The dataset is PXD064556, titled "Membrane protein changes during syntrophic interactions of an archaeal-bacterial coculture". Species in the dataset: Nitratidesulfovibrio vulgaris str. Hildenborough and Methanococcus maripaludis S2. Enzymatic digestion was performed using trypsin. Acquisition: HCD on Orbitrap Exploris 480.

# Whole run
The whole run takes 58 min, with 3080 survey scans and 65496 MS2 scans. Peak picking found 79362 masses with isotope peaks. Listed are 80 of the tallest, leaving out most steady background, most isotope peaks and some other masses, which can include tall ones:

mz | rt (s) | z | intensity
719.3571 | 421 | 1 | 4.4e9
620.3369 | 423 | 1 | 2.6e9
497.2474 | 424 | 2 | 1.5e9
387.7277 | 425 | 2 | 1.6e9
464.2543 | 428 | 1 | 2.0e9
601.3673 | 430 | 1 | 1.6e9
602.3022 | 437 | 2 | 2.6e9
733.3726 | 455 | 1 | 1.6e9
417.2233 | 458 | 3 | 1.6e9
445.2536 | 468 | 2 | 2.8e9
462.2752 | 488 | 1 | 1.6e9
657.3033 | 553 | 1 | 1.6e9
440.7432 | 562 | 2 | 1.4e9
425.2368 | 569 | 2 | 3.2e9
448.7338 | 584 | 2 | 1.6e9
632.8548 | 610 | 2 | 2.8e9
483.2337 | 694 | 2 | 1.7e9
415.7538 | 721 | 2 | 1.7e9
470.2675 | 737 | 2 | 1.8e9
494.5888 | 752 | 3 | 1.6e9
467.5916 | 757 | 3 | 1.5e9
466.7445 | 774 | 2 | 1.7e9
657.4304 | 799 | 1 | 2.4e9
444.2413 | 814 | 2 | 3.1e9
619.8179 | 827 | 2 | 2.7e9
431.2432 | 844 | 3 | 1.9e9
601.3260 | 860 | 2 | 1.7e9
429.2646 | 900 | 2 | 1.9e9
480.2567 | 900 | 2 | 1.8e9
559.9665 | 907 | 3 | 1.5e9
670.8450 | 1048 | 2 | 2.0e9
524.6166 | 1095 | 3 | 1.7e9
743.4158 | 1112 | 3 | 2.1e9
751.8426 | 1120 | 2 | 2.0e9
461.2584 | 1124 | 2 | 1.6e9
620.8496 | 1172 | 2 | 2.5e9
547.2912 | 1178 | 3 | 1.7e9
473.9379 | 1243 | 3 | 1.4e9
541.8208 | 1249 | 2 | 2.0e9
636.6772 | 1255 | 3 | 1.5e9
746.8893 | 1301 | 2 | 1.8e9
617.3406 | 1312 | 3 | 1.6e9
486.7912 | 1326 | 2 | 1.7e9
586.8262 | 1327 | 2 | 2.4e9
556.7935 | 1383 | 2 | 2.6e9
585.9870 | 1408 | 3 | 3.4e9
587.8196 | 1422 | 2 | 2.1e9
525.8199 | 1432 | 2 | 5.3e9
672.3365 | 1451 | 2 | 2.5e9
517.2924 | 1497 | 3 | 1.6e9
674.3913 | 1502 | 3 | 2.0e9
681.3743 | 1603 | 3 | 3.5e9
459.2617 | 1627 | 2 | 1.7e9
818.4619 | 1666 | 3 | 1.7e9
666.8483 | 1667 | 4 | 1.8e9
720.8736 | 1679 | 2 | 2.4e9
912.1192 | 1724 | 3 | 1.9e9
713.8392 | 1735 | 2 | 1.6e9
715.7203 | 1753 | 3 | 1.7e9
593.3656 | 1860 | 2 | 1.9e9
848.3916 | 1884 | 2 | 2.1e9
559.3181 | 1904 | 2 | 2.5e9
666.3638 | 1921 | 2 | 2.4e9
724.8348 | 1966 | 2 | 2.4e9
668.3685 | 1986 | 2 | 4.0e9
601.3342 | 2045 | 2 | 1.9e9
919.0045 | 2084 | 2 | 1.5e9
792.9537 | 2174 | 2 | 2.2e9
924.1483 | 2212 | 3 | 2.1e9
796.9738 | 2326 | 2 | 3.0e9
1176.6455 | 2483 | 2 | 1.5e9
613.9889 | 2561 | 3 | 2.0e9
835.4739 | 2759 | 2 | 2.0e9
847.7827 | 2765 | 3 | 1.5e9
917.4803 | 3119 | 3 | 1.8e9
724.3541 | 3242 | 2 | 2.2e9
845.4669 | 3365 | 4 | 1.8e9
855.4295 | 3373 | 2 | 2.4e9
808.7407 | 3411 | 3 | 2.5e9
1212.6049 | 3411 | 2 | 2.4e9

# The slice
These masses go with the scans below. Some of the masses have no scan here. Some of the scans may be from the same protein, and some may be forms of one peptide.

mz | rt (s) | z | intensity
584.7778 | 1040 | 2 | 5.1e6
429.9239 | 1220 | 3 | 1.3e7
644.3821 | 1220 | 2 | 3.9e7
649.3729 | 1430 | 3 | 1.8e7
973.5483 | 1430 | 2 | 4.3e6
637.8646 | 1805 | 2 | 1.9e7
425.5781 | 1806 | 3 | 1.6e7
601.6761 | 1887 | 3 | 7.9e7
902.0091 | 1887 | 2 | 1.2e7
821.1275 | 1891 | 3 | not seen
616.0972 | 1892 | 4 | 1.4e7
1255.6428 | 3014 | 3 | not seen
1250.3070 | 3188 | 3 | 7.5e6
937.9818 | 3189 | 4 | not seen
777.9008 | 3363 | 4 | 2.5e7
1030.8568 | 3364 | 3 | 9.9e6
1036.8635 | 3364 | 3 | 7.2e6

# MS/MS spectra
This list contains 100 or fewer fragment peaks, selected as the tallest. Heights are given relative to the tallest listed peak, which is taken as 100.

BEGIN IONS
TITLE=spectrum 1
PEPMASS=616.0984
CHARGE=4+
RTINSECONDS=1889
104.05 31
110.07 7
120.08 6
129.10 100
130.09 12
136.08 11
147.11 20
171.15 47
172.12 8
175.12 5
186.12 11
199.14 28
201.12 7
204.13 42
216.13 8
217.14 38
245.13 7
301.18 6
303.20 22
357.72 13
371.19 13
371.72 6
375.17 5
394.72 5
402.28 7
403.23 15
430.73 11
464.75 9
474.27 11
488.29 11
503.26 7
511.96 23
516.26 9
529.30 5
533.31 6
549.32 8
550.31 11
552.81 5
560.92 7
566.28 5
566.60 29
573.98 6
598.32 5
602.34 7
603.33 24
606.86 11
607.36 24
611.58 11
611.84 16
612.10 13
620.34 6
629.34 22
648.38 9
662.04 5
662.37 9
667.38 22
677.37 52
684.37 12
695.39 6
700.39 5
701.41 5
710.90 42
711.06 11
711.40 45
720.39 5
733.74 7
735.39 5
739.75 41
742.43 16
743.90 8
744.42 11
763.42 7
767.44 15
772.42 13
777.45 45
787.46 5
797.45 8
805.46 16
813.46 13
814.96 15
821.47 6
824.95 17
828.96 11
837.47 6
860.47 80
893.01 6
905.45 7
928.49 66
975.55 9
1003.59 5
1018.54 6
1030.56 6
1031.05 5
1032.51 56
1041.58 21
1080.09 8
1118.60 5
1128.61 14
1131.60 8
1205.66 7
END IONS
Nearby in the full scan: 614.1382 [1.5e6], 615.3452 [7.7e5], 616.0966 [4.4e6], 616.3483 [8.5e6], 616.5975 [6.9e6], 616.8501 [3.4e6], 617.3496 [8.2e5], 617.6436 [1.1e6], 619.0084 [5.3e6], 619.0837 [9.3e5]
Leading candidate: MIDRILADLSKTEGIKGSMVVGK [secure]
Labelled peaks: 147.11 = y1 | 204.13 = y2 | 303.20 = y3 | 402.28 = y4 | 533.31 = y5 | 620.34 = y6 | 677.37 = y7 | 805.46 = y8 | 403.23 = y8(2+) | 488.29 = y10(2+) | 552.81 = y11(2+) | 1205.66 = y12 | 603.33 = y12(2+) | 667.38 = y13(2+) | 710.90 = y14(2+) | 474.27 = y14(3+) | 767.44 = y15(2+) | 511.96 = y15(3+) | 824.95 = y16(2+) | 550.31 = y16(3+) | 860.47 = y17(2+) | 573.98 = y17(3+) | 701.41 = y20(3+) | 739.75 = y21(3+) | 777.45 = y22(3+) | 245.13 = b2 | 516.26 = b4 | 629.34 = b5 | 742.43 = b6 | 371.72 = b6(2+) | 813.46 = b7 | 928.49 = b8 | 464.75 = b8(2+) | 1041.58 = b9 | 1128.61 = b10 | 743.90 = b13(2+) | 772.42 = b14(2+) | 828.96 = b15(2+) | 893.01 = b16(2+) | 1080.09 = b20(2+) | 720.39 = b20(3+) | 129.10 = y1-H2O | 130.09 = y1-NH3 | 186.12 = y2-H2O | 602.34 = y6-H2O | 787.46 = y8-H2O | 394.72 = y8-NH3(2+) | 735.39 = b13-NH3(2+) | 763.42 = b14-H2O(2+) | 217.14 = a2 | 611.84 = precursor-NH3(4+) | 171.15 = int(VV-CO) | 199.14 = int(VV) | 201.12 = int(LS) | 216.13 = int(SK) | 375.17 = int(GSMV) | 104.05 = imm(M) | 612.10 = precursor-NH3(4+)+i | 711.40 = y14(2+)+i

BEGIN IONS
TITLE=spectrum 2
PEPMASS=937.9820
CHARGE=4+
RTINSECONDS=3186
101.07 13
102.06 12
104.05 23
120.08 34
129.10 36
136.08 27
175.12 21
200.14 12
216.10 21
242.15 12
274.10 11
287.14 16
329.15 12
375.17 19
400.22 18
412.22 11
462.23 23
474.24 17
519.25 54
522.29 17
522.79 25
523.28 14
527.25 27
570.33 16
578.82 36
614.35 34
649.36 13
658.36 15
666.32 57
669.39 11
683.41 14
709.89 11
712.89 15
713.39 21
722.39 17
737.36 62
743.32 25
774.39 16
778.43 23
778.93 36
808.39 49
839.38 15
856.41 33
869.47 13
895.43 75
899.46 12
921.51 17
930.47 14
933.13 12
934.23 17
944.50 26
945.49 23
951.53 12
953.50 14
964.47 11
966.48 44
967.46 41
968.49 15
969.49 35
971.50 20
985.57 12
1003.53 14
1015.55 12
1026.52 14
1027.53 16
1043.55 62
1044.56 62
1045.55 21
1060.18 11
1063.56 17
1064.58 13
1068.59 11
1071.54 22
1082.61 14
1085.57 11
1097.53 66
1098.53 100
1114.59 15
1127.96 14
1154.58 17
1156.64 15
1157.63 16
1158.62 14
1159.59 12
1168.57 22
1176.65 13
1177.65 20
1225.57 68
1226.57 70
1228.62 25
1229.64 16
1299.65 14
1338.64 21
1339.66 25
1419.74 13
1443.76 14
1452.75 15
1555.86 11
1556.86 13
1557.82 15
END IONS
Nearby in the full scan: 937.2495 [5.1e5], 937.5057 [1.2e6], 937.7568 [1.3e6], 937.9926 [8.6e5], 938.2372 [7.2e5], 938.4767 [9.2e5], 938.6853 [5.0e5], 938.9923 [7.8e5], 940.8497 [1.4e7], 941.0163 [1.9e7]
Leading candidate: GSMVVGKDGLVIASQIPSNLDSELIGAMASAAFGSAER [secure]
Labelled peaks: 175.12 = y1 | 462.23 = y4 | 519.25 = y5 | 666.32 = y6 | 737.36 = y7 | 808.39 = y8 | 895.43 = y9 | 966.48 = y10 | 1225.57 = y13 | 1338.64 = y14 | 1097.53 = y22(2+) | 1158.62 = y35(3+) | 375.17 = b4 | 474.24 = b5 | 774.39 = b8 | 944.50 = b10 | 1043.55 = b11 | 522.29 = b11(2+) | 1156.64 = b12 | 578.82 = b12(2+) | 614.35 = b13(2+) | 1555.86 = b16 | 778.43 = b16(2+) | 287.14 = y2-NH3 | 1026.52 = b11-NH3 | 712.89 = b15-H2O(2+) | 713.39 = b15-NH3(2+) | 216.10 = int(SQ) | 242.15 = int(QI) | 400.22 = int(VGKD) | 412.22 = int(IPSN) | 527.25 = int(PSNLD) | 101.07 = imm(Q) | 102.06 = imm(E) | 104.05 = imm(M) | 120.08 = imm(F) | 778.93 = b16(2+)+i | 1027.53 = b11-NH3+i | 1044.56 = b11+i | 1226.57 = y13+i | 1556.86 = b16+i

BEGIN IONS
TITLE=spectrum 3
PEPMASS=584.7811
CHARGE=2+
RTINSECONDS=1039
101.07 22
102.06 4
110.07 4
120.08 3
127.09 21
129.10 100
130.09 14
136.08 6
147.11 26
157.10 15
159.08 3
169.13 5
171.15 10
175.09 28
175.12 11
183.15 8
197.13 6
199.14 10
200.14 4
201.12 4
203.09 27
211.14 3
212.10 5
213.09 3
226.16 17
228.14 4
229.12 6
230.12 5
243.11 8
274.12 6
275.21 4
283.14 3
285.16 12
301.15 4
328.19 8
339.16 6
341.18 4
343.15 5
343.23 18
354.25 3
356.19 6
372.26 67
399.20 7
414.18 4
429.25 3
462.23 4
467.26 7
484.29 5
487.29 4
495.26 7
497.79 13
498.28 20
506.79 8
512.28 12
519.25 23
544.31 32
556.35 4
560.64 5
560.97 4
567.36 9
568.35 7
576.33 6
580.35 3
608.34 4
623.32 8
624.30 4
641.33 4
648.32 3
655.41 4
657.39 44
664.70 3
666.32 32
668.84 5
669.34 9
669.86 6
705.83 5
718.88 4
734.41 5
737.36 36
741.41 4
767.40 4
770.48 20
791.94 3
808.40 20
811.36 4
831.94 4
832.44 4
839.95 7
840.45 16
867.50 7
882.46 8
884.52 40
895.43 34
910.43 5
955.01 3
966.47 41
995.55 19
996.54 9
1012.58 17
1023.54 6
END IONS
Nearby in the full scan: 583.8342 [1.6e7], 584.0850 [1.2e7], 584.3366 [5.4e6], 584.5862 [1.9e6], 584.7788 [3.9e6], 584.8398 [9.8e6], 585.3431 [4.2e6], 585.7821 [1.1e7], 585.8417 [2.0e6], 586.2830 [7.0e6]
Relative to scan 2, this peptide measures about 2580.35 Da lighter. Recurring here: that scan's y1, y4, y5, y6, y7, y8, y9 and y10.
Leading candidate: AMASAAFGSAER [probable]
Labelled peaks: 175.12 = y1 | 462.23 = y4 | 519.25 = y5 | 666.32 = y6 | 737.36 = y7 | 808.40 = y8 | 895.43 = y9 | 966.47 = y10 | 203.09 = b2 | 274.12 = b3 | 648.32 = y6-H2O | 414.18 = b5-H2O | 175.09 = a2 | 212.10 = int(ASA-H2O) | 230.12 = int(ASA) | 301.15 = int(ASAA) | 102.06 = imm(E) | 120.08 = imm(F)

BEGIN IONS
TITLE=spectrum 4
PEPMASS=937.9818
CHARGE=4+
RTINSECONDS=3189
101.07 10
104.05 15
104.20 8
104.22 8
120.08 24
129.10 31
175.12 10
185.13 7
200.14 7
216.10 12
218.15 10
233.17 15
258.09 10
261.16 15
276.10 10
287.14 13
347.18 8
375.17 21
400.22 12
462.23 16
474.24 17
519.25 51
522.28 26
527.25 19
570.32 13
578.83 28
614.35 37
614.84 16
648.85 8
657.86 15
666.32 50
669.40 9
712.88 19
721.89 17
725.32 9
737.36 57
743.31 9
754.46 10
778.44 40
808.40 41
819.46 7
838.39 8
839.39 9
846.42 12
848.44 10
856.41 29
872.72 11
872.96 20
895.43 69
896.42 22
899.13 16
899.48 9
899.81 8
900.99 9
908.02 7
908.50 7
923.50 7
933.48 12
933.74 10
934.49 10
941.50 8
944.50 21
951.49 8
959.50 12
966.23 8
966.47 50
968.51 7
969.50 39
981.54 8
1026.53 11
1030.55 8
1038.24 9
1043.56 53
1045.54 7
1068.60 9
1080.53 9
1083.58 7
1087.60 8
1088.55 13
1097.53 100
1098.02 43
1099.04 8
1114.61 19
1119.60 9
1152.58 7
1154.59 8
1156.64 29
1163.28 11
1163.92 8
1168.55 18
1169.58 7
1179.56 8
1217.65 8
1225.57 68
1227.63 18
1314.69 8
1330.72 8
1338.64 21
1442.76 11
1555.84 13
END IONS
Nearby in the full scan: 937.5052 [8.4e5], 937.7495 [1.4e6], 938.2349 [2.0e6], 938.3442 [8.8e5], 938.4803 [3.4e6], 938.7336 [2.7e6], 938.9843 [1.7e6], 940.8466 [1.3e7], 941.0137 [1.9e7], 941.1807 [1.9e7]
The same precursor as scan 2 and at about the same time. Shared peaks include that scan's y6, y7, y8, y9, y10, y13, y14 and y22(2+).
Leading candidate: GSMVVGKDGLVIASQIPSNLDSELIGAMASAAFGSAER [secure]
Labelled peaks: 175.12 = y1 | 462.23 = y4 | 519.25 = y5 | 666.32 = y6 | 737.36 = y7 | 808.40 = y8 | 895.43 = y9 | 966.47 = y10 | 1168.55 = y12 | 1225.57 = y13 | 1338.64 = y14 | 1097.53 = y22(2+) | 276.10 = b3 | 375.17 = b4 | 474.24 = b5 | 944.50 = b10 | 1043.56 = b11 | 522.28 = b11(2+) | 1156.64 = b12 | 578.83 = b12(2+) | 614.35 = b13(2+) | 657.86 = b14(2+) | 1442.76 = b15 | 721.89 = b15(2+) | 1555.84 = b16 | 778.44 = b16(2+) | 287.14 = y2-NH3 | 258.09 = b3-H2O | 1026.53 = b11-NH3 | 648.85 = b14-H2O(2+) | 712.88 = b15-H2O(2+) | 347.18 = a4 | 933.48 = precursor-H2O(4+) | 185.13 = int(IA) | 216.10 = int(SQ) | 400.22 = int(VGKD) | 527.25 = int(PSNLD) | 101.07 = imm(Q) | 104.05 = imm(M) | 120.08 = imm(F)

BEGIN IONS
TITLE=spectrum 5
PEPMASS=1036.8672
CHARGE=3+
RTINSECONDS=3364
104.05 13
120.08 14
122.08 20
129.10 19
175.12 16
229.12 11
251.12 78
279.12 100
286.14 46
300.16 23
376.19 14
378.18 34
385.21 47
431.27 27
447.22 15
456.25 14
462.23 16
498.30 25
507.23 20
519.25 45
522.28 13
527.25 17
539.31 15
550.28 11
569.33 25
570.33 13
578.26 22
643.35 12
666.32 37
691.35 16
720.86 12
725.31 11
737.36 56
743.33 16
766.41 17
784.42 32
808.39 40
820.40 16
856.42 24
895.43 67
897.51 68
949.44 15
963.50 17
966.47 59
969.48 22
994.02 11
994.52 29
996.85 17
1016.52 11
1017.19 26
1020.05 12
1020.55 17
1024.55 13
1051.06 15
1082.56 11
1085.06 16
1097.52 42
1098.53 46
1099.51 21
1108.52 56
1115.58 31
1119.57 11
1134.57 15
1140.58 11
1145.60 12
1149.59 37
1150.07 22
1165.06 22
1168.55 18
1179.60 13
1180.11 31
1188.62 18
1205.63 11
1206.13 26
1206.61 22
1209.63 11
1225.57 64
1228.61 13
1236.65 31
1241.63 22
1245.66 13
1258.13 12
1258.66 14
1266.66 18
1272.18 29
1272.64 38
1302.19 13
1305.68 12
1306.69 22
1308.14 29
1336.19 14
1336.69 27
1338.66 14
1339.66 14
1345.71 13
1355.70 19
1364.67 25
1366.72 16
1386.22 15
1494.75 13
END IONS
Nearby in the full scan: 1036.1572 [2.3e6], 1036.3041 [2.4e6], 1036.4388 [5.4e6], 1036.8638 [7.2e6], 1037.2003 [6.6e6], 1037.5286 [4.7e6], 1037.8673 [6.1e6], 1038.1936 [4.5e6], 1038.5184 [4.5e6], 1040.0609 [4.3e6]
Leading candidate: DGLVIASQIP(ox)SNLDSELIGAMASAAFGSAER as its M+2 isotope [probable]
Labelled peaks: 175.12 = y1 | 462.23 = y4 | 519.25 = y5 | 666.32 = y6 | 737.36 = y7 | 808.39 = y8 | 895.43 = y9 | 966.47 = y10 | 1097.52 = y11 | 1168.55 = y12 | 1225.57 = y13 | 1338.66 = y14 | 286.14 = b3 | 385.21 = b4 | 498.30 = b5 | 569.33 = b6 | 784.42 = b8 | 897.51 = b9 | 251.12 = y5-H2O(2+) | 949.44 = y10-NH3 | 766.41 = b8-H2O | 1306.69 = b13-H2O | 104.05 = imm(M) | 120.08 = imm(F) | 1098.53 = y11+i | 1339.66 = y14+i

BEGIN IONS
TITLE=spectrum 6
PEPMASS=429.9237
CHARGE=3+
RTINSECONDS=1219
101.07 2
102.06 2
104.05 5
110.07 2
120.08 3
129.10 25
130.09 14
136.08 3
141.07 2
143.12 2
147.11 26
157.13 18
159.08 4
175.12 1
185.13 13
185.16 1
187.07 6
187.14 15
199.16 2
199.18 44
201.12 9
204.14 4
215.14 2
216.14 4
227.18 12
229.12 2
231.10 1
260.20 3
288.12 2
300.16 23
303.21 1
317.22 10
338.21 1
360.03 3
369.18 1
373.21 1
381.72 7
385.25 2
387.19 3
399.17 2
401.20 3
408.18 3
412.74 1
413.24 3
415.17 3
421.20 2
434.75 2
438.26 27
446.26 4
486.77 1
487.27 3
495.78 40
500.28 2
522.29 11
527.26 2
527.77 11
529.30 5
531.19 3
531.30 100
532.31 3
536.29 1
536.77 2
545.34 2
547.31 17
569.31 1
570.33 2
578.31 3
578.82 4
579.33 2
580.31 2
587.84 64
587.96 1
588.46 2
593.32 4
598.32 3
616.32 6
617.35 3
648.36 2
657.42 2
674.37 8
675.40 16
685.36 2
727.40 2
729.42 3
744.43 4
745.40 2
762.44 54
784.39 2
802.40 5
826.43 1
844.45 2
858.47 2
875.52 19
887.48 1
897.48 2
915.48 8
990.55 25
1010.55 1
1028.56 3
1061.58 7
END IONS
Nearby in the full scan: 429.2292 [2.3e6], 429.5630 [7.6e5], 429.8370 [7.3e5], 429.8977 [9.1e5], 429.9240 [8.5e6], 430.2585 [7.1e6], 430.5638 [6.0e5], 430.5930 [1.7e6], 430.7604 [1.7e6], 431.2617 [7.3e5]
Leading candidate: ILADLSKTEGIK [secure]
Labelled peaks: 147.11 = y1 | 260.20 = y2 | 317.22 = y3 | 446.26 = y4 | 547.31 = y5 | 675.40 = y6 | 338.21 = y6(2+) | 762.44 = y7 | 381.72 = y7(2+) | 875.52 = y8 | 438.26 = y8(2+) | 990.55 = y9 | 495.78 = y9(2+) | 1061.58 = y10 | 531.30 = y10(2+) | 587.84 = y11(2+) | 227.18 = b2 | 413.24 = b4 | 1028.56 = b10 | 129.10 = y1-H2O | 130.09 = y1-NH3 | 529.30 = y5-H2O | 744.43 = y7-H2O | 373.21 = y7-NH3(2+) | 486.77 = y9-H2O(2+) | 487.27 = y9-NH3(2+) | 522.29 = y10-H2O(2+) | 579.33 = y11-NH3(2+) | 1010.55 = b10-H2O | 199.18 = a2 | 157.13 = int(LA-CO) | 159.08 = int(AD-CO) | 185.13 = int(LA) | 187.07 = int(AD) | 201.12 = int(LS) | 216.14 = int(SK) | 229.12 = int(DL) | 231.10 = int(TE) | 288.12 = int(TEG) | 300.16 = int(LAD) | 387.19 = int(ADLS) | 401.20 = int(TEGI) | 102.06 = imm(E)

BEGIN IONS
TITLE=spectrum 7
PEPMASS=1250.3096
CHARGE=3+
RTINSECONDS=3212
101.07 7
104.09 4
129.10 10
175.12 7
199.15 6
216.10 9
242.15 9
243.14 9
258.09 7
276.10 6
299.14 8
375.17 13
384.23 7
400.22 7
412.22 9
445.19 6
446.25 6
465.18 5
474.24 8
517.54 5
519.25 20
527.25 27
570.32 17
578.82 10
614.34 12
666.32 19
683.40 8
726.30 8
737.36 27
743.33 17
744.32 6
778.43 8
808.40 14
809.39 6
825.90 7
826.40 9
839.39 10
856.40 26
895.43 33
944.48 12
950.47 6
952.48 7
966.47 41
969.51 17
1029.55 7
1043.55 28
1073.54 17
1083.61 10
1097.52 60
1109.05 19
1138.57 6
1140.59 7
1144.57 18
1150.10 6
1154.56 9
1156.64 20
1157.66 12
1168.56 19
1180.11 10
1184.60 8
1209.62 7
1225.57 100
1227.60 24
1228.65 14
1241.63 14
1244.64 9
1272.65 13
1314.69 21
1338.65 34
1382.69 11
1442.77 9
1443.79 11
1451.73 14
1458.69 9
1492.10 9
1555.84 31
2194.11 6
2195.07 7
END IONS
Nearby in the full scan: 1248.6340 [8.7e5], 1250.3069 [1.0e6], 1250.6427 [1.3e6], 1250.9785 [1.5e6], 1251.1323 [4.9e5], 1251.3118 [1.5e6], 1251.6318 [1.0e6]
Same neutral mass as scan 2, at another charge and at about the same time. Recurring here: that scan's y5, y6, y7, y8, y9, y10, y13 and y14.
Leading candidate: GSMVVGKDGLVIASQIPSNLDSELIGAMASAAFGSAER [secure]
Labelled peaks: 175.12 = y1 | 519.25 = y5 | 666.32 = y6 | 737.36 = y7 | 808.40 = y8 | 895.43 = y9 | 966.47 = y10 | 1097.52 = y11 | 1168.56 = y12 | 1225.57 = y13 | 1338.65 = y14 | 1451.73 = y15 | 276.10 = b3 | 375.17 = b4 | 474.24 = b5 | 944.48 = b10 | 1043.55 = b11 | 1156.64 = b12 | 578.82 = b12(2+) | 614.34 = b13(2+) | 1314.69 = b14 | 1442.77 = b15 | 1555.84 = b16 | 778.43 = b16(2+) | 825.90 = y17-NH3(2+) | 258.09 = b3-H2O | 1140.59 = b23-H2O(2+) | 1244.64 = precursor-NH3(3+) | 199.15 = int(VV) | 216.10 = int(SQ) | 242.15 = int(QI) | 243.14 = int(EL) | 299.14 = int(PSN) | 400.22 = int(VGKD) | 412.22 = int(IPSN) | 445.19 = int(LDSE) | 527.25 = int(PSNLD) | 101.07 = imm(Q) | 826.40 = y17-NH3(2+)+i

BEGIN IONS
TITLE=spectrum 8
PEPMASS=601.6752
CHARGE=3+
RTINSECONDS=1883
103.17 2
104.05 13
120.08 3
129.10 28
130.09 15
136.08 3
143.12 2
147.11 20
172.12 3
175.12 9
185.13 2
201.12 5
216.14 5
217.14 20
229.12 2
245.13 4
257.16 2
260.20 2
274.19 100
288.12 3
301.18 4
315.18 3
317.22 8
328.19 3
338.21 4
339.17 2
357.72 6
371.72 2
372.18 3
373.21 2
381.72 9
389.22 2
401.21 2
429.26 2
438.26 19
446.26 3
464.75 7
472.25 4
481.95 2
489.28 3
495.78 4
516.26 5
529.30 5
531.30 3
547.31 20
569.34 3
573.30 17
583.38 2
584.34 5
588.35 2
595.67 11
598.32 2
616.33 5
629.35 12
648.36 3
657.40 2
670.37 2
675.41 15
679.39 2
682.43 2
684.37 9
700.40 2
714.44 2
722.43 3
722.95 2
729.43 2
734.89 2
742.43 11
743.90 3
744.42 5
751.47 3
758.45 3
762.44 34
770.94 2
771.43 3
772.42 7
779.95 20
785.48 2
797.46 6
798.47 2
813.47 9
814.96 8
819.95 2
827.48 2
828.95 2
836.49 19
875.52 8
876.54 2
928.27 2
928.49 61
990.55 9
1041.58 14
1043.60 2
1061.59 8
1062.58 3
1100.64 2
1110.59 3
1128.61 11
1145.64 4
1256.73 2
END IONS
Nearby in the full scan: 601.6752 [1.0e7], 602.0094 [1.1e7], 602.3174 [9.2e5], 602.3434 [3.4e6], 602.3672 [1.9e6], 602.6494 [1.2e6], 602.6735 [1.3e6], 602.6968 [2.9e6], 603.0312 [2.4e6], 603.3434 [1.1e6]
Relative to scan 6, the neutral mass is about 515.25 Da heavier. The peaks in common include that scan's y7, y7(2+), y8, y8(2+), y9, y9(2+), y10 and y10(2+). Moved by the same mass: scan 6's b2 to 742.43 (b6 here), b4 to 928.49 (b8 here).
Leading candidate: MIDRILADLSKTEGIK [secure]
Labelled peaks: 147.11 = y1 | 260.20 = y2 | 317.22 = y3 | 446.26 = y4 | 547.31 = y5 | 675.41 = y6 | 338.21 = y6(2+) | 762.44 = y7 | 381.72 = y7(2+) | 875.52 = y8 | 438.26 = y8(2+) | 990.55 = y9 | 495.78 = y9(2+) | 1061.59 = y10 | 531.30 = y10(2+) | 722.43 = y13(2+) | 481.95 = y13(3+) | 779.95 = y14(2+) | 836.49 = y15(2+) | 245.13 = b2 | 516.26 = b4 | 629.35 = b5 | 315.18 = b5(2+) | 742.43 = b6 | 371.72 = b6(2+) | 813.47 = b7 | 928.49 = b8 | 464.75 = b8(2+) | 1041.58 = b9 | 1128.61 = b10 | 743.90 = b13(2+) | 772.42 = b14(2+) | 828.95 = b15(2+) | 129.10 = y1-H2O | 130.09 = y1-NH3 | 529.30 = y5-H2O | 657.40 = y6-H2O | 744.42 = y7-H2O | 373.21 = y7-NH3(2+) | 429.26 = y8-H2O(2+) | 770.94 = y14-H2O(2+) | 771.43 = y14-NH3(2+) | 827.48 = y15-H2O(2+) | 1110.59 = b10-H2O | 670.37 = b12-H2O(2+) | 734.89 = b13-H2O(2+) | 819.95 = b15-H2O(2+) | 217.14 = a2 | 714.44 = a6 | 595.67 = precursor-H2O(3+) | 185.13 = int(LA) | 201.12 = int(LS) | 216.14 = int(SK) | 229.12 = int(ID) | 288.12 = int(TEG) | 401.21 = int(TEGI) | 104.05 = imm(M)

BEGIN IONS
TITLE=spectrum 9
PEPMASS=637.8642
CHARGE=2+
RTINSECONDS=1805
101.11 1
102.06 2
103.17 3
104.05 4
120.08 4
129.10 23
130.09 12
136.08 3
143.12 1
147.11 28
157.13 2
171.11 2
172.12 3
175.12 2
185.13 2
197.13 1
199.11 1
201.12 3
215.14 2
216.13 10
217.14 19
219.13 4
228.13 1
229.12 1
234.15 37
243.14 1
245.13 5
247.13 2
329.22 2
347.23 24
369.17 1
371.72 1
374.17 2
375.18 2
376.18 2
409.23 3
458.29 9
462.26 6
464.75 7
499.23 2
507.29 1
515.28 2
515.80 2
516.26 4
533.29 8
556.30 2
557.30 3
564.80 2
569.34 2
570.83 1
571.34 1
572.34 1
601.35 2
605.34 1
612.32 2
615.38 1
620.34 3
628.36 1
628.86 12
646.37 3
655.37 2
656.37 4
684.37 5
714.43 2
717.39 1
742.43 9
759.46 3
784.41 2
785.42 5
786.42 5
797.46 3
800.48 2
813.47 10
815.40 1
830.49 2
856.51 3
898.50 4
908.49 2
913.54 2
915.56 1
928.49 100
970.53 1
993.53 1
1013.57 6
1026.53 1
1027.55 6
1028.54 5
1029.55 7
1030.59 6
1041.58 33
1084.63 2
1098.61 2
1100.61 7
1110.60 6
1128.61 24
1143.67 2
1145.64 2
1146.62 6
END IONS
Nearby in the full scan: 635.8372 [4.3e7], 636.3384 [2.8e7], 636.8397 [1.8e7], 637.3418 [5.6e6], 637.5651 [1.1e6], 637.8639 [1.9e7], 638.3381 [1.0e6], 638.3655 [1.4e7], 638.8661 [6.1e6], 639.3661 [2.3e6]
Against scan 8, this peptide measures about 528.29 Da lighter. The peaks in common include that scan's b6, b6(2+), b7, b8, b8(2+), b9, b10 and y1. Moved by the same mass, divided by the ion's charge: scan 8's y7 to 234.15 (y2 here), y8 to 347.23 (y3 here), y9 to 462.26 (y4 here), y10 to 533.29 (y5 here), y13(2+) to 458.29 (y8(2+) here).
Leading candidate: MIDRILADLSK [secure]
Labelled peaks: 147.11 = y1 | 234.15 = y2 | 347.23 = y3 | 462.26 = y4 | 533.29 = y5 | 646.37 = y6 | 759.46 = y7 | 915.56 = y8 | 458.29 = y8(2+) | 1030.59 = y9 | 515.80 = y9(2+) | 1143.67 = y10 | 572.34 = y10(2+) | 245.13 = b2 | 516.26 = b4 | 742.43 = b6 | 371.72 = b6(2+) | 813.47 = b7 | 928.49 = b8 | 464.75 = b8(2+) | 1041.58 = b9 | 1128.61 = b10 | 129.10 = y1-H2O | 130.09 = y1-NH3 | 216.13 = y2-H2O | 329.22 = y3-H2O | 515.28 = y5-H2O | 1013.57 = y9-NH3 | 499.23 = b4-NH3 | 612.32 = b5-NH3 | 1110.60 = b10-H2O | 556.30 = b10-NH3(2+) | 217.14 = a2 | 714.43 = a6 | 1100.61 = a10 | 628.86 = precursor-H2O(2+) | 157.13 = int(LA-CO) | 185.13 = int(LA) | 201.12 = int(LS) | 229.12 = int(ID) | 101.11 = imm(K) | 104.05 = imm(M)

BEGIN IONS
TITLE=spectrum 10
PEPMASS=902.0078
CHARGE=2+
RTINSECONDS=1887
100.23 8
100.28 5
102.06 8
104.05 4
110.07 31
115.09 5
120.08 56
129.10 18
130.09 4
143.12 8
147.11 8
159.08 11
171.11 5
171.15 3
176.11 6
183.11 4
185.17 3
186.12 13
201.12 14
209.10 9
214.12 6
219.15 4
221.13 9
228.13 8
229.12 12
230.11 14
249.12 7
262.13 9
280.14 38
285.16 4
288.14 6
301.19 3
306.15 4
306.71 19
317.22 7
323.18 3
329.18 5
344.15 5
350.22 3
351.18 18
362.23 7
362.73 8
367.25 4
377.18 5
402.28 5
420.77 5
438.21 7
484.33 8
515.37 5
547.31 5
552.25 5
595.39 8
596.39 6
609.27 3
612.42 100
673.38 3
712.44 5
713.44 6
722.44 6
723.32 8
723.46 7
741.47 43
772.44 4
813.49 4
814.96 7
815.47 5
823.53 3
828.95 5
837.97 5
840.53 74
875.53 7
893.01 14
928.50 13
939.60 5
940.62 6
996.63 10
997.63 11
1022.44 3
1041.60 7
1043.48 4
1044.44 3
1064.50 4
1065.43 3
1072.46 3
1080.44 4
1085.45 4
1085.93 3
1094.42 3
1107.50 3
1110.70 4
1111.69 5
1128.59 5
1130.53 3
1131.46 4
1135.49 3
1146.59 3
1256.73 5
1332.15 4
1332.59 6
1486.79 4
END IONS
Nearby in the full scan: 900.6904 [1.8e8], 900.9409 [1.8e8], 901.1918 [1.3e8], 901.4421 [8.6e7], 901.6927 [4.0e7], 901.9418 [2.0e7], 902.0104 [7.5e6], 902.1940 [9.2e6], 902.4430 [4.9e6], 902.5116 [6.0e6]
Same neutral mass as scan 8, at another charge and at about the same time. The peaks in common include scan 8's b8, b9, b10, b15(2+), y1, y3, y5 and y8.
Leading candidate: MIDRILADLSKTEGIK [probable]
Labelled peaks: 147.11 = y1 | 317.22 = y3 | 547.31 = y5 | 875.53 = y8 | 928.50 = b8 | 1041.60 = b9 | 1128.59 = b10 | 1256.73 = b11 | 1486.79 = b13 | 828.95 = b15(2+) | 129.10 = y1-H2O | 130.09 = y1-NH3 | 893.01 = precursor-H2O(2+) | 102.06 = imm(E) | 104.05 = imm(M)

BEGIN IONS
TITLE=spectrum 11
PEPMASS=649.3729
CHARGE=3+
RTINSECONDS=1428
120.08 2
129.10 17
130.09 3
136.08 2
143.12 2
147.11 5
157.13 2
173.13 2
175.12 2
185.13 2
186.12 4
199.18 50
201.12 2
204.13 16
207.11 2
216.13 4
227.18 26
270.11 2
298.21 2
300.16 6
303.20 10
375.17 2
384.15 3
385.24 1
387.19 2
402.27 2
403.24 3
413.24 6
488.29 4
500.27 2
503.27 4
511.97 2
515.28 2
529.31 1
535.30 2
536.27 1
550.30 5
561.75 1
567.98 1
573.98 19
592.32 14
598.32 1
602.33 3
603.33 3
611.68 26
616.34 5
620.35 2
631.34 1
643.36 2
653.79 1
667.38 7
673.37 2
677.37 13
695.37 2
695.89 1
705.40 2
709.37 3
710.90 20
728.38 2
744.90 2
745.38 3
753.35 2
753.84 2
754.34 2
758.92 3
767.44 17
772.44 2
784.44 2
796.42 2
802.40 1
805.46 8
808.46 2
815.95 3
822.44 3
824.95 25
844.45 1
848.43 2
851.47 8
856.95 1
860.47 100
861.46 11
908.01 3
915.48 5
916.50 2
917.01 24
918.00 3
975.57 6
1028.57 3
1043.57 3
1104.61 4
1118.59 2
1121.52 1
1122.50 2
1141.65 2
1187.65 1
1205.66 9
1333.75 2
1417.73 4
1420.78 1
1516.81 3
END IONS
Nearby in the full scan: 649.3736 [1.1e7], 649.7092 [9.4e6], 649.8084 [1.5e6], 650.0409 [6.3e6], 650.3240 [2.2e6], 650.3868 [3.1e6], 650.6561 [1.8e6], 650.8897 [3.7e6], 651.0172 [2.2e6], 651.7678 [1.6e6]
Compared with scan 1, the neutral mass is about 515.27 Da lighter. The peaks in common include scan 1's y12(2+), y13(2+), y14(2+), y15(2+), y16(2+), y16(3+), y17(2+) and y17(3+).
Leading candidate: ILADLSKTEGIKGSMVVGK [secure]
Labelled peaks: 147.11 = y1 | 204.13 = y2 | 303.20 = y3 | 402.27 = y4 | 620.35 = y6 | 677.37 = y7 | 805.46 = y8 | 403.24 = y8(2+) | 975.57 = y10 | 488.29 = y10(2+) | 1104.61 = y11 | 1205.66 = y12 | 603.33 = y12(2+) | 1333.75 = y13 | 667.38 = y13(2+) | 1420.78 = y14 | 710.90 = y14(2+) | 767.44 = y15(2+) | 824.95 = y16(2+) | 550.30 = y16(3+) | 860.47 = y17(2+) | 573.98 = y17(3+) | 917.01 = y18(2+) | 611.68 = y18(3+) | 227.18 = b2 | 298.21 = b3 | 413.24 = b4 | 1028.57 = b10 | 1141.65 = b11 | 129.10 = y1-H2O | 130.09 = y1-NH3 | 186.12 = y2-H2O | 385.24 = y4-NH3 | 602.33 = y6-H2O | 1187.65 = y12-H2O | 815.95 = y16-H2O(2+) | 851.47 = y17-H2O(2+) | 908.01 = y18-H2O(2+) | 199.18 = a2 | 157.13 = int(LA-CO) | 173.13 = int(LS-CO) | 185.13 = int(LA) | 201.12 = int(LS) | 216.13 = int(SK) | 300.16 = int(LAD) | 375.17 = int(GSMV) | 387.19 = int(ADLS)

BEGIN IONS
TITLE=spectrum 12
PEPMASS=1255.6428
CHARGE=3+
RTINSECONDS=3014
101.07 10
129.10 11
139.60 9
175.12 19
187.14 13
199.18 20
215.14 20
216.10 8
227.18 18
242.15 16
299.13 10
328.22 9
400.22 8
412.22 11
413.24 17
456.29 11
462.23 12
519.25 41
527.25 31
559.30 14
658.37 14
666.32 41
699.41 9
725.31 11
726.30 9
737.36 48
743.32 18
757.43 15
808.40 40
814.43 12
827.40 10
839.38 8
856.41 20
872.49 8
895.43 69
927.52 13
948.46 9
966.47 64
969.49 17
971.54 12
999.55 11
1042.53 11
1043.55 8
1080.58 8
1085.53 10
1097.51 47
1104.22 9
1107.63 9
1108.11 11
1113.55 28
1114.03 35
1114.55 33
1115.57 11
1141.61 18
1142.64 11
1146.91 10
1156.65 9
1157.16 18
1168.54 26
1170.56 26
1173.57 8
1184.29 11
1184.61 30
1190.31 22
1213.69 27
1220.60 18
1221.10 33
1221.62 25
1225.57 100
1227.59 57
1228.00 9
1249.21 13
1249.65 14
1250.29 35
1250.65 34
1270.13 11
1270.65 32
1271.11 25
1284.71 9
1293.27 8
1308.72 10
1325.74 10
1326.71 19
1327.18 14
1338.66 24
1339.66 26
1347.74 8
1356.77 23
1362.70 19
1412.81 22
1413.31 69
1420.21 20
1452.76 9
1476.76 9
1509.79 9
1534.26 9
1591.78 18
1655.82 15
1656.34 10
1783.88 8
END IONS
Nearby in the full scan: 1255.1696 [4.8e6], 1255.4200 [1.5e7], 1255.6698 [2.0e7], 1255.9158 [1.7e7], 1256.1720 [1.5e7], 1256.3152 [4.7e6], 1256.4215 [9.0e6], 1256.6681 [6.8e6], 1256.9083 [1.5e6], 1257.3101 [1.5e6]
Relative to scan 7, this peptide measures about 16.00 Da heavier. Shared peaks include that scan's y7, y8, y9, y10, y11, y12, y13 and y14.
Leading candidate: GSM(ox)VVGKDGLVIASQIPSNLDSELIGAMASAAFGSAER [probable]
Labelled peaks: 175.12 = y1 | 462.23 = y4 | 519.25 = y5 | 666.32 = y6 | 737.36 = y7 | 808.40 = y8 | 895.43 = y9 | 966.47 = y10 | 1097.51 = y11 | 1168.54 = y12 | 1225.57 = y13 | 1338.66 = y14 | 948.46 = y19(2+) | 1042.53 = b11-NH3 | 216.10 = int(GSA) | 242.15 = int(IGA) | 299.13 = int(PSN) | 400.22 = int(VGKD) | 412.22 = int(IPSN) | 413.24 = int(ELIG) | 527.25 = int(PSNLD) | 101.07 = imm(Q) | 1339.66 = y14+i

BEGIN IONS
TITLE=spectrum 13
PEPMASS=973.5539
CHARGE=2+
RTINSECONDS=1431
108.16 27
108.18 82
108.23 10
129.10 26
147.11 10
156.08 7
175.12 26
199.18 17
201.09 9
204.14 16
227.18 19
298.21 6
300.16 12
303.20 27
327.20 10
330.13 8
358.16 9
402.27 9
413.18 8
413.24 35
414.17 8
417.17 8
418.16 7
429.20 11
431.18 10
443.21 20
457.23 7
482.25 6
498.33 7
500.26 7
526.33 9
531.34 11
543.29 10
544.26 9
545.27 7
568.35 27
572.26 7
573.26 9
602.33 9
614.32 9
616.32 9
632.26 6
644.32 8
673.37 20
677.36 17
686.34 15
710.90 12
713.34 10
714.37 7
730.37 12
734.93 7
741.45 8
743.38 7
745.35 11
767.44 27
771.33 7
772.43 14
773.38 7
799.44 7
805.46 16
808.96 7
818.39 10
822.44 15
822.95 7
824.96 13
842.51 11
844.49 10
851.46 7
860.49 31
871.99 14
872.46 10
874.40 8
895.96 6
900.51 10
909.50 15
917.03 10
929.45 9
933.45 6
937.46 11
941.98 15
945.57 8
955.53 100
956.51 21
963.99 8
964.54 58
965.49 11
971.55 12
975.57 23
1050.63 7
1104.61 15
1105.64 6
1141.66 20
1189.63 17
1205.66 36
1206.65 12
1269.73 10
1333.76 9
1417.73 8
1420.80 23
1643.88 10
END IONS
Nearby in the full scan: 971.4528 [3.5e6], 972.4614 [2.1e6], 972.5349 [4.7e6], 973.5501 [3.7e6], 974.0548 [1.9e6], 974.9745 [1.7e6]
Same neutral mass as scan 11, in a different charge state and at about the same time. Shared peaks include that scan's y12, y13, y14, y14(2+), y15(2+), y16(2+), y17(2+) and y18(2+).
Leading candidate: ILADLSKTEGIKGSMVVGK [secure]
Labelled peaks: 147.11 = y1 | 204.14 = y2 | 303.20 = y3 | 402.27 = y4 | 677.36 = y7 | 805.46 = y8 | 975.57 = y10 | 1104.61 = y11 | 1205.66 = y12 | 1333.76 = y13 | 1420.80 = y14 | 710.90 = y14(2+) | 767.44 = y15(2+) | 824.96 = y16(2+) | 860.49 = y17(2+) | 917.03 = y18(2+) | 227.18 = b2 | 298.21 = b3 | 413.24 = b4 | 526.33 = b5 | 741.45 = b7 | 842.51 = b8 | 971.55 = b9 | 1141.66 = b11 | 1269.73 = b12 | 1643.88 = b16 | 871.99 = b17(2+) | 900.51 = b18(2+) | 129.10 = y1-H2O | 602.33 = y6-H2O | 851.46 = y17-H2O(2+) | 199.18 = a2 | 498.33 = a5 | 964.54 = precursor-H2O(2+) | 300.16 = int(LAD)

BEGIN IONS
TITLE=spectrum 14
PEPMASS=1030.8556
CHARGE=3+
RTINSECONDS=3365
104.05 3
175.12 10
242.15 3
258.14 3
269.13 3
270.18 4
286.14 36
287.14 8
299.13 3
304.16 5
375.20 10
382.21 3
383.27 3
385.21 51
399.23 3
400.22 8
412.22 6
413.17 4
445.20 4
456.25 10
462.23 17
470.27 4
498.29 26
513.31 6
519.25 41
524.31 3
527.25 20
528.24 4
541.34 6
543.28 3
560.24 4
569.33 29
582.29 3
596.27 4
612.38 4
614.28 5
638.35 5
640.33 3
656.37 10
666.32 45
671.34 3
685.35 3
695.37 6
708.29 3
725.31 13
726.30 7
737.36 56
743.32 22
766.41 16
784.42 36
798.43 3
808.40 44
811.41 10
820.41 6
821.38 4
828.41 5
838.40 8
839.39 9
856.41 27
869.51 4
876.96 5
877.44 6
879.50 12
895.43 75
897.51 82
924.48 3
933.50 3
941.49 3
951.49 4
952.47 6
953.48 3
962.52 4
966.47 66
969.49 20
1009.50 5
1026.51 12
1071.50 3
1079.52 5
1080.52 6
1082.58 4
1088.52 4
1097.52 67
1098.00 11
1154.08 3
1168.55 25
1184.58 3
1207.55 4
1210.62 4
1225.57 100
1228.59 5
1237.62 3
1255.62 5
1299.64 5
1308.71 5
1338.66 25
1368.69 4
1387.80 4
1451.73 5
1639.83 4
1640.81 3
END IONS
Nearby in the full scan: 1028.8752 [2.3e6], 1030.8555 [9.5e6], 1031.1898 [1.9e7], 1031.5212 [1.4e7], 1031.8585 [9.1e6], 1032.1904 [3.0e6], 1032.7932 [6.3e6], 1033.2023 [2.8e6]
Relative to scan 4, the neutral mass is about 658.35 Da lighter. The peaks in common include scan 4's y6, y7, y8, y9, y10, y12, y13 and y14. Shifted by that mass: that scan's b10 to 286.14 (b3 here), b11 to 385.21 (b4 here), b12 to 498.29 (b5 here), b15 to 784.42 (b8 here).
Leading candidate: DGLVIASQIPSNLDSELIGAMASAAFGSAER [secure]
Labelled peaks: 175.12 = y1 | 304.16 = y2 | 375.20 = y3 | 462.23 = y4 | 519.25 = y5 | 666.32 = y6 | 737.36 = y7 | 808.40 = y8 | 895.43 = y9 | 966.47 = y10 | 1168.55 = y12 | 1225.57 = y13 | 1338.66 = y14 | 1451.73 = y15 | 1154.08 = y23(2+) | 286.14 = b3 | 385.21 = b4 | 498.29 = b5 | 569.33 = b6 | 656.37 = b7 | 784.42 = b8 | 897.51 = b9 | 1308.71 = b13 | 1639.83 = b16 | 287.14 = y2-NH3 | 1207.55 = y13-H2O | 1088.52 = y22-H2O(2+) | 638.35 = b7-H2O | 766.41 = b8-H2O | 879.50 = b9-H2O | 258.14 = a3 | 541.34 = a6 | 869.51 = a9 | 242.15 = int(QI) | 270.18 = int(GLV) | 299.13 = int(PSN) | 383.27 = int(GLVI) | 400.22 = int(IASQ) | 412.22 = int(IPSN) | 527.25 = int(PSNLD) | 614.28 = int(PSNLDS) | 104.05 = imm(M)

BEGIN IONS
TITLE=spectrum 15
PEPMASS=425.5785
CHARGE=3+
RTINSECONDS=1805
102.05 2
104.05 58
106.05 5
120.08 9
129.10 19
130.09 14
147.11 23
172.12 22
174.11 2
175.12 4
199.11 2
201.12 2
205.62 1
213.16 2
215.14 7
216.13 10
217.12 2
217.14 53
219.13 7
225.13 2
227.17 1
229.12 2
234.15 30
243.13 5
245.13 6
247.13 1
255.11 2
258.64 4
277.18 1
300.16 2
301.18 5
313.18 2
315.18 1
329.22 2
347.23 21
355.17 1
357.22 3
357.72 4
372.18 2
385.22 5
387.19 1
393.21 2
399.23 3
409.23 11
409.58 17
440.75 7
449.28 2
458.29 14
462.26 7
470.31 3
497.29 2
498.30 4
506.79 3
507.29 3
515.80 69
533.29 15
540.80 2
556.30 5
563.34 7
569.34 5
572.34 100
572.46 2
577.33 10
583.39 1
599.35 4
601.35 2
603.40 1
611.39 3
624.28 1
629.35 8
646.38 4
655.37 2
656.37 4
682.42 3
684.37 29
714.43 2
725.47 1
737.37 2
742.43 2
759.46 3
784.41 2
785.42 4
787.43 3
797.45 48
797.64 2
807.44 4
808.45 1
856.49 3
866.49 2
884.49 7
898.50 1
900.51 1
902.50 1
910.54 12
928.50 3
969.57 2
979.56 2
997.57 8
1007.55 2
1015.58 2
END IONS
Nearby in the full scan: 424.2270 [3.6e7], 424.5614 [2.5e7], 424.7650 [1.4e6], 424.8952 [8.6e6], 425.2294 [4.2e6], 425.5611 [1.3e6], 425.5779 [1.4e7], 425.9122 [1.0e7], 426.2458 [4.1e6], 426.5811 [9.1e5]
The same neutral mass as scan 9, in a different charge state and at about the same time. Recurring here: that scan's y3, y4, y5, y6, y7, y8(2+), y9(2+) and y10(2+).
Leading candidate: MIDRILADLSK [secure]
Labelled peaks: 147.11 = y1 | 234.15 = y2 | 347.23 = y3 | 462.26 = y4 | 533.29 = y5 | 646.38 = y6 | 759.46 = y7 | 458.29 = y8(2+) | 515.80 = y9(2+) | 572.34 = y10(2+) | 245.13 = b2 | 258.64 = b4(2+) | 629.35 = b5 | 315.18 = b5(2+) | 742.43 = b6 | 928.50 = b8 | 129.10 = y1-H2O | 130.09 = y1-NH3 | 216.13 = y2-H2O | 217.12 = y2-NH3 | 329.22 = y3-H2O | 449.28 = y8-H2O(2+) | 506.79 = y9-H2O(2+) | 563.34 = y10-H2O(2+) | 556.30 = b10-NH3(2+) | 217.14 = a2 | 601.35 = a5 | 714.43 = a6 | 201.12 = int(LS) | 227.17 = int(IL) | 229.12 = int(ID) | 300.16 = int(LAD) | 385.22 = int(IDR) | 387.19 = int(ADLS) | 498.30 = int(IDRI) | 104.05 = imm(M) | 507.29 = y9-H2O(2+)+i

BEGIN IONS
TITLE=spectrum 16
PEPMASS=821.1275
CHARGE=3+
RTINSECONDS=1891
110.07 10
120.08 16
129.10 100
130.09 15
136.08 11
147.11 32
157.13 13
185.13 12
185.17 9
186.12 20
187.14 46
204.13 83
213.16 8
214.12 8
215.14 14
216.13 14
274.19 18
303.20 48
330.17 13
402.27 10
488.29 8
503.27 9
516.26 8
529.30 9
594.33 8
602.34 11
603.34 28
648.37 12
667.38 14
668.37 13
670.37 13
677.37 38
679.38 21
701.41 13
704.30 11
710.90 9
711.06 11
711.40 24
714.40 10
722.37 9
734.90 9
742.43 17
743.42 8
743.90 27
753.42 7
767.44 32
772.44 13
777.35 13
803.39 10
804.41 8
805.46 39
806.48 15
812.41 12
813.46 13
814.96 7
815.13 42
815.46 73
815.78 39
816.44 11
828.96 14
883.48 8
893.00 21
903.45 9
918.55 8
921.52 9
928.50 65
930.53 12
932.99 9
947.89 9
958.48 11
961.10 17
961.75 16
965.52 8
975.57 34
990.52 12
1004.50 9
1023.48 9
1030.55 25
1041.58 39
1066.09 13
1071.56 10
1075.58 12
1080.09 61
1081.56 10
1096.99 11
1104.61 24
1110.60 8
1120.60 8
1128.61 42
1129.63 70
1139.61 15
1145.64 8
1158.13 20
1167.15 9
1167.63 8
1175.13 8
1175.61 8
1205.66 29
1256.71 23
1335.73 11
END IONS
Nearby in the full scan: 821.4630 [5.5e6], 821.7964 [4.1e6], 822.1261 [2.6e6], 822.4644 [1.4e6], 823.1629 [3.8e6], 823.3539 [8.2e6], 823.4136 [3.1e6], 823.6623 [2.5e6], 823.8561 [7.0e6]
Same neutral mass as scan 1, at another charge and at about the same time. Recurring here: scan 1's y8, y10(2+), y12, y12(2+), y13(2+), y14(2+), y15(2+) and y20(3+).
Leading candidate: MIDRILADLSKTEGIKGSMVVGK [secure]
Labelled peaks: 147.11 = y1 | 204.13 = y2 | 303.20 = y3 | 402.27 = y4 | 677.37 = y7 | 805.46 = y8 | 918.55 = y9 | 975.57 = y10 | 488.29 = y10(2+) | 1104.61 = y11 | 1205.66 = y12 | 603.34 = y12(2+) | 667.38 = y13(2+) | 710.90 = y14(2+) | 767.44 = y15(2+) | 701.41 = y20(3+) | 516.26 = b4 | 742.43 = b6 | 813.46 = b7 | 928.50 = b8 | 1041.58 = b9 | 1128.61 = b10 | 1256.71 = b11 | 679.38 = b12(2+) | 743.90 = b13(2+) | 828.96 = b15(2+) | 893.00 = b16(2+) | 921.52 = b17(2+) | 1030.55 = b19(2+) | 1080.09 = b20(2+) | 1129.63 = b21(2+) | 1158.13 = b22(2+) | 129.10 = y1-H2O | 130.09 = y1-NH3 | 186.12 = y2-H2O | 602.34 = y6-H2O | 594.33 = y12-H2O(2+) | 816.44 = y16-NH3(2+) | 1110.60 = b10-H2O | 670.37 = b12-H2O(2+) | 734.90 = b13-H2O(2+) | 1120.60 = b21-H2O(2+) | 815.13 = precursor-H2O(3+) | 815.46 = precursor-NH3(3+) | 157.13 = int(LA-CO) | 185.13 = int(LA) | 216.13 = int(SK)

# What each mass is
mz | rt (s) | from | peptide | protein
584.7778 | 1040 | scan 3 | AMASAAFGSAER | Roadblock/LAMTOR2 domain-containing protein (Q6LWJ5)
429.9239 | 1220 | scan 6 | ILADLSKTEGIK | Roadblock/LAMTOR2 domain-containing protein (Q6LWJ5)
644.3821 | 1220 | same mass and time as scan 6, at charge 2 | ILADLSKTEGIK | Roadblock/LAMTOR2 domain-containing protein (Q6LWJ5)
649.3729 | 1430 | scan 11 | ILADLSKTEGIKGSMVVGK | Roadblock/LAMTOR2 domain-containing protein (Q6LWJ5)
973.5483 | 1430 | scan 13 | ILADLSKTEGIKGSMVVGK | Roadblock/LAMTOR2 domain-containing protein (Q6LWJ5)
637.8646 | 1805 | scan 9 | MIDRILADLSK | Roadblock/LAMTOR2 domain-containing protein (Q6LWJ5)
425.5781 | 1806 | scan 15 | MIDRILADLSK | Roadblock/LAMTOR2 domain-containing protein (Q6LWJ5)
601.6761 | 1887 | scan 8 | MIDRILADLSKTEGIK | Roadblock/LAMTOR2 domain-containing protein (Q6LWJ5)
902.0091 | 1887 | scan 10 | MIDRILADLSKTEGIK | Roadblock/LAMTOR2 domain-containing protein (Q6LWJ5)
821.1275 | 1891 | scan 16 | MIDRILADLSKTEGIKGSMVVGK | Roadblock/LAMTOR2 domain-containing protein (Q6LWJ5)
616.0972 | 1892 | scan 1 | MIDRILADLSKTEGIKGSMVVGK | Roadblock/LAMTOR2 domain-containing protein (Q6LWJ5)
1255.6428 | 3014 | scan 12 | GSM(ox)VVGKDGLVIASQIPSNLDSELIGAMASAAFGSAER | Roadblock/LAMTOR2 domain-containing protein (Q6LWJ5)
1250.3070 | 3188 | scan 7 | GSMVVGKDGLVIASQIPSNLDSELIGAMASAAFGSAER | Roadblock/LAMTOR2 domain-containing protein (Q6LWJ5)
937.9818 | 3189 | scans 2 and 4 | GSMVVGKDGLVIASQIPSNLDSELIGAMASAAFGSAER | Roadblock/LAMTOR2 domain-containing protein (Q6LWJ5)
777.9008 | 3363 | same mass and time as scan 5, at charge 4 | DGLVIASQIP(ox)SNLDSELIGAMASAAFGSAER as its M+2 isotope | Roadblock/LAMTOR2 domain-containing protein (Q6LWJ5)
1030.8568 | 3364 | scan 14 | DGLVIASQIPSNLDSELIGAMASAAFGSAER | Roadblock/LAMTOR2 domain-containing protein (Q6LWJ5)
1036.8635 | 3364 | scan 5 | DGLVIASQIP(ox)SNLDSELIGAMASAAFGSAER as its M+2 isotope | Roadblock/LAMTOR2 domain-containing protein (Q6LWJ5)

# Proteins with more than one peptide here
- Scans 1, 2, 3, 4, 5, 6, 7, 8, 9, 10, 11, 12, 13, 14, 15 and 16: 8 peptides of Roadblock/LAMTOR2 domain-containing protein (MMP1714, Q6LWJ5). These scans cover residues 1-54 of its 114 residues.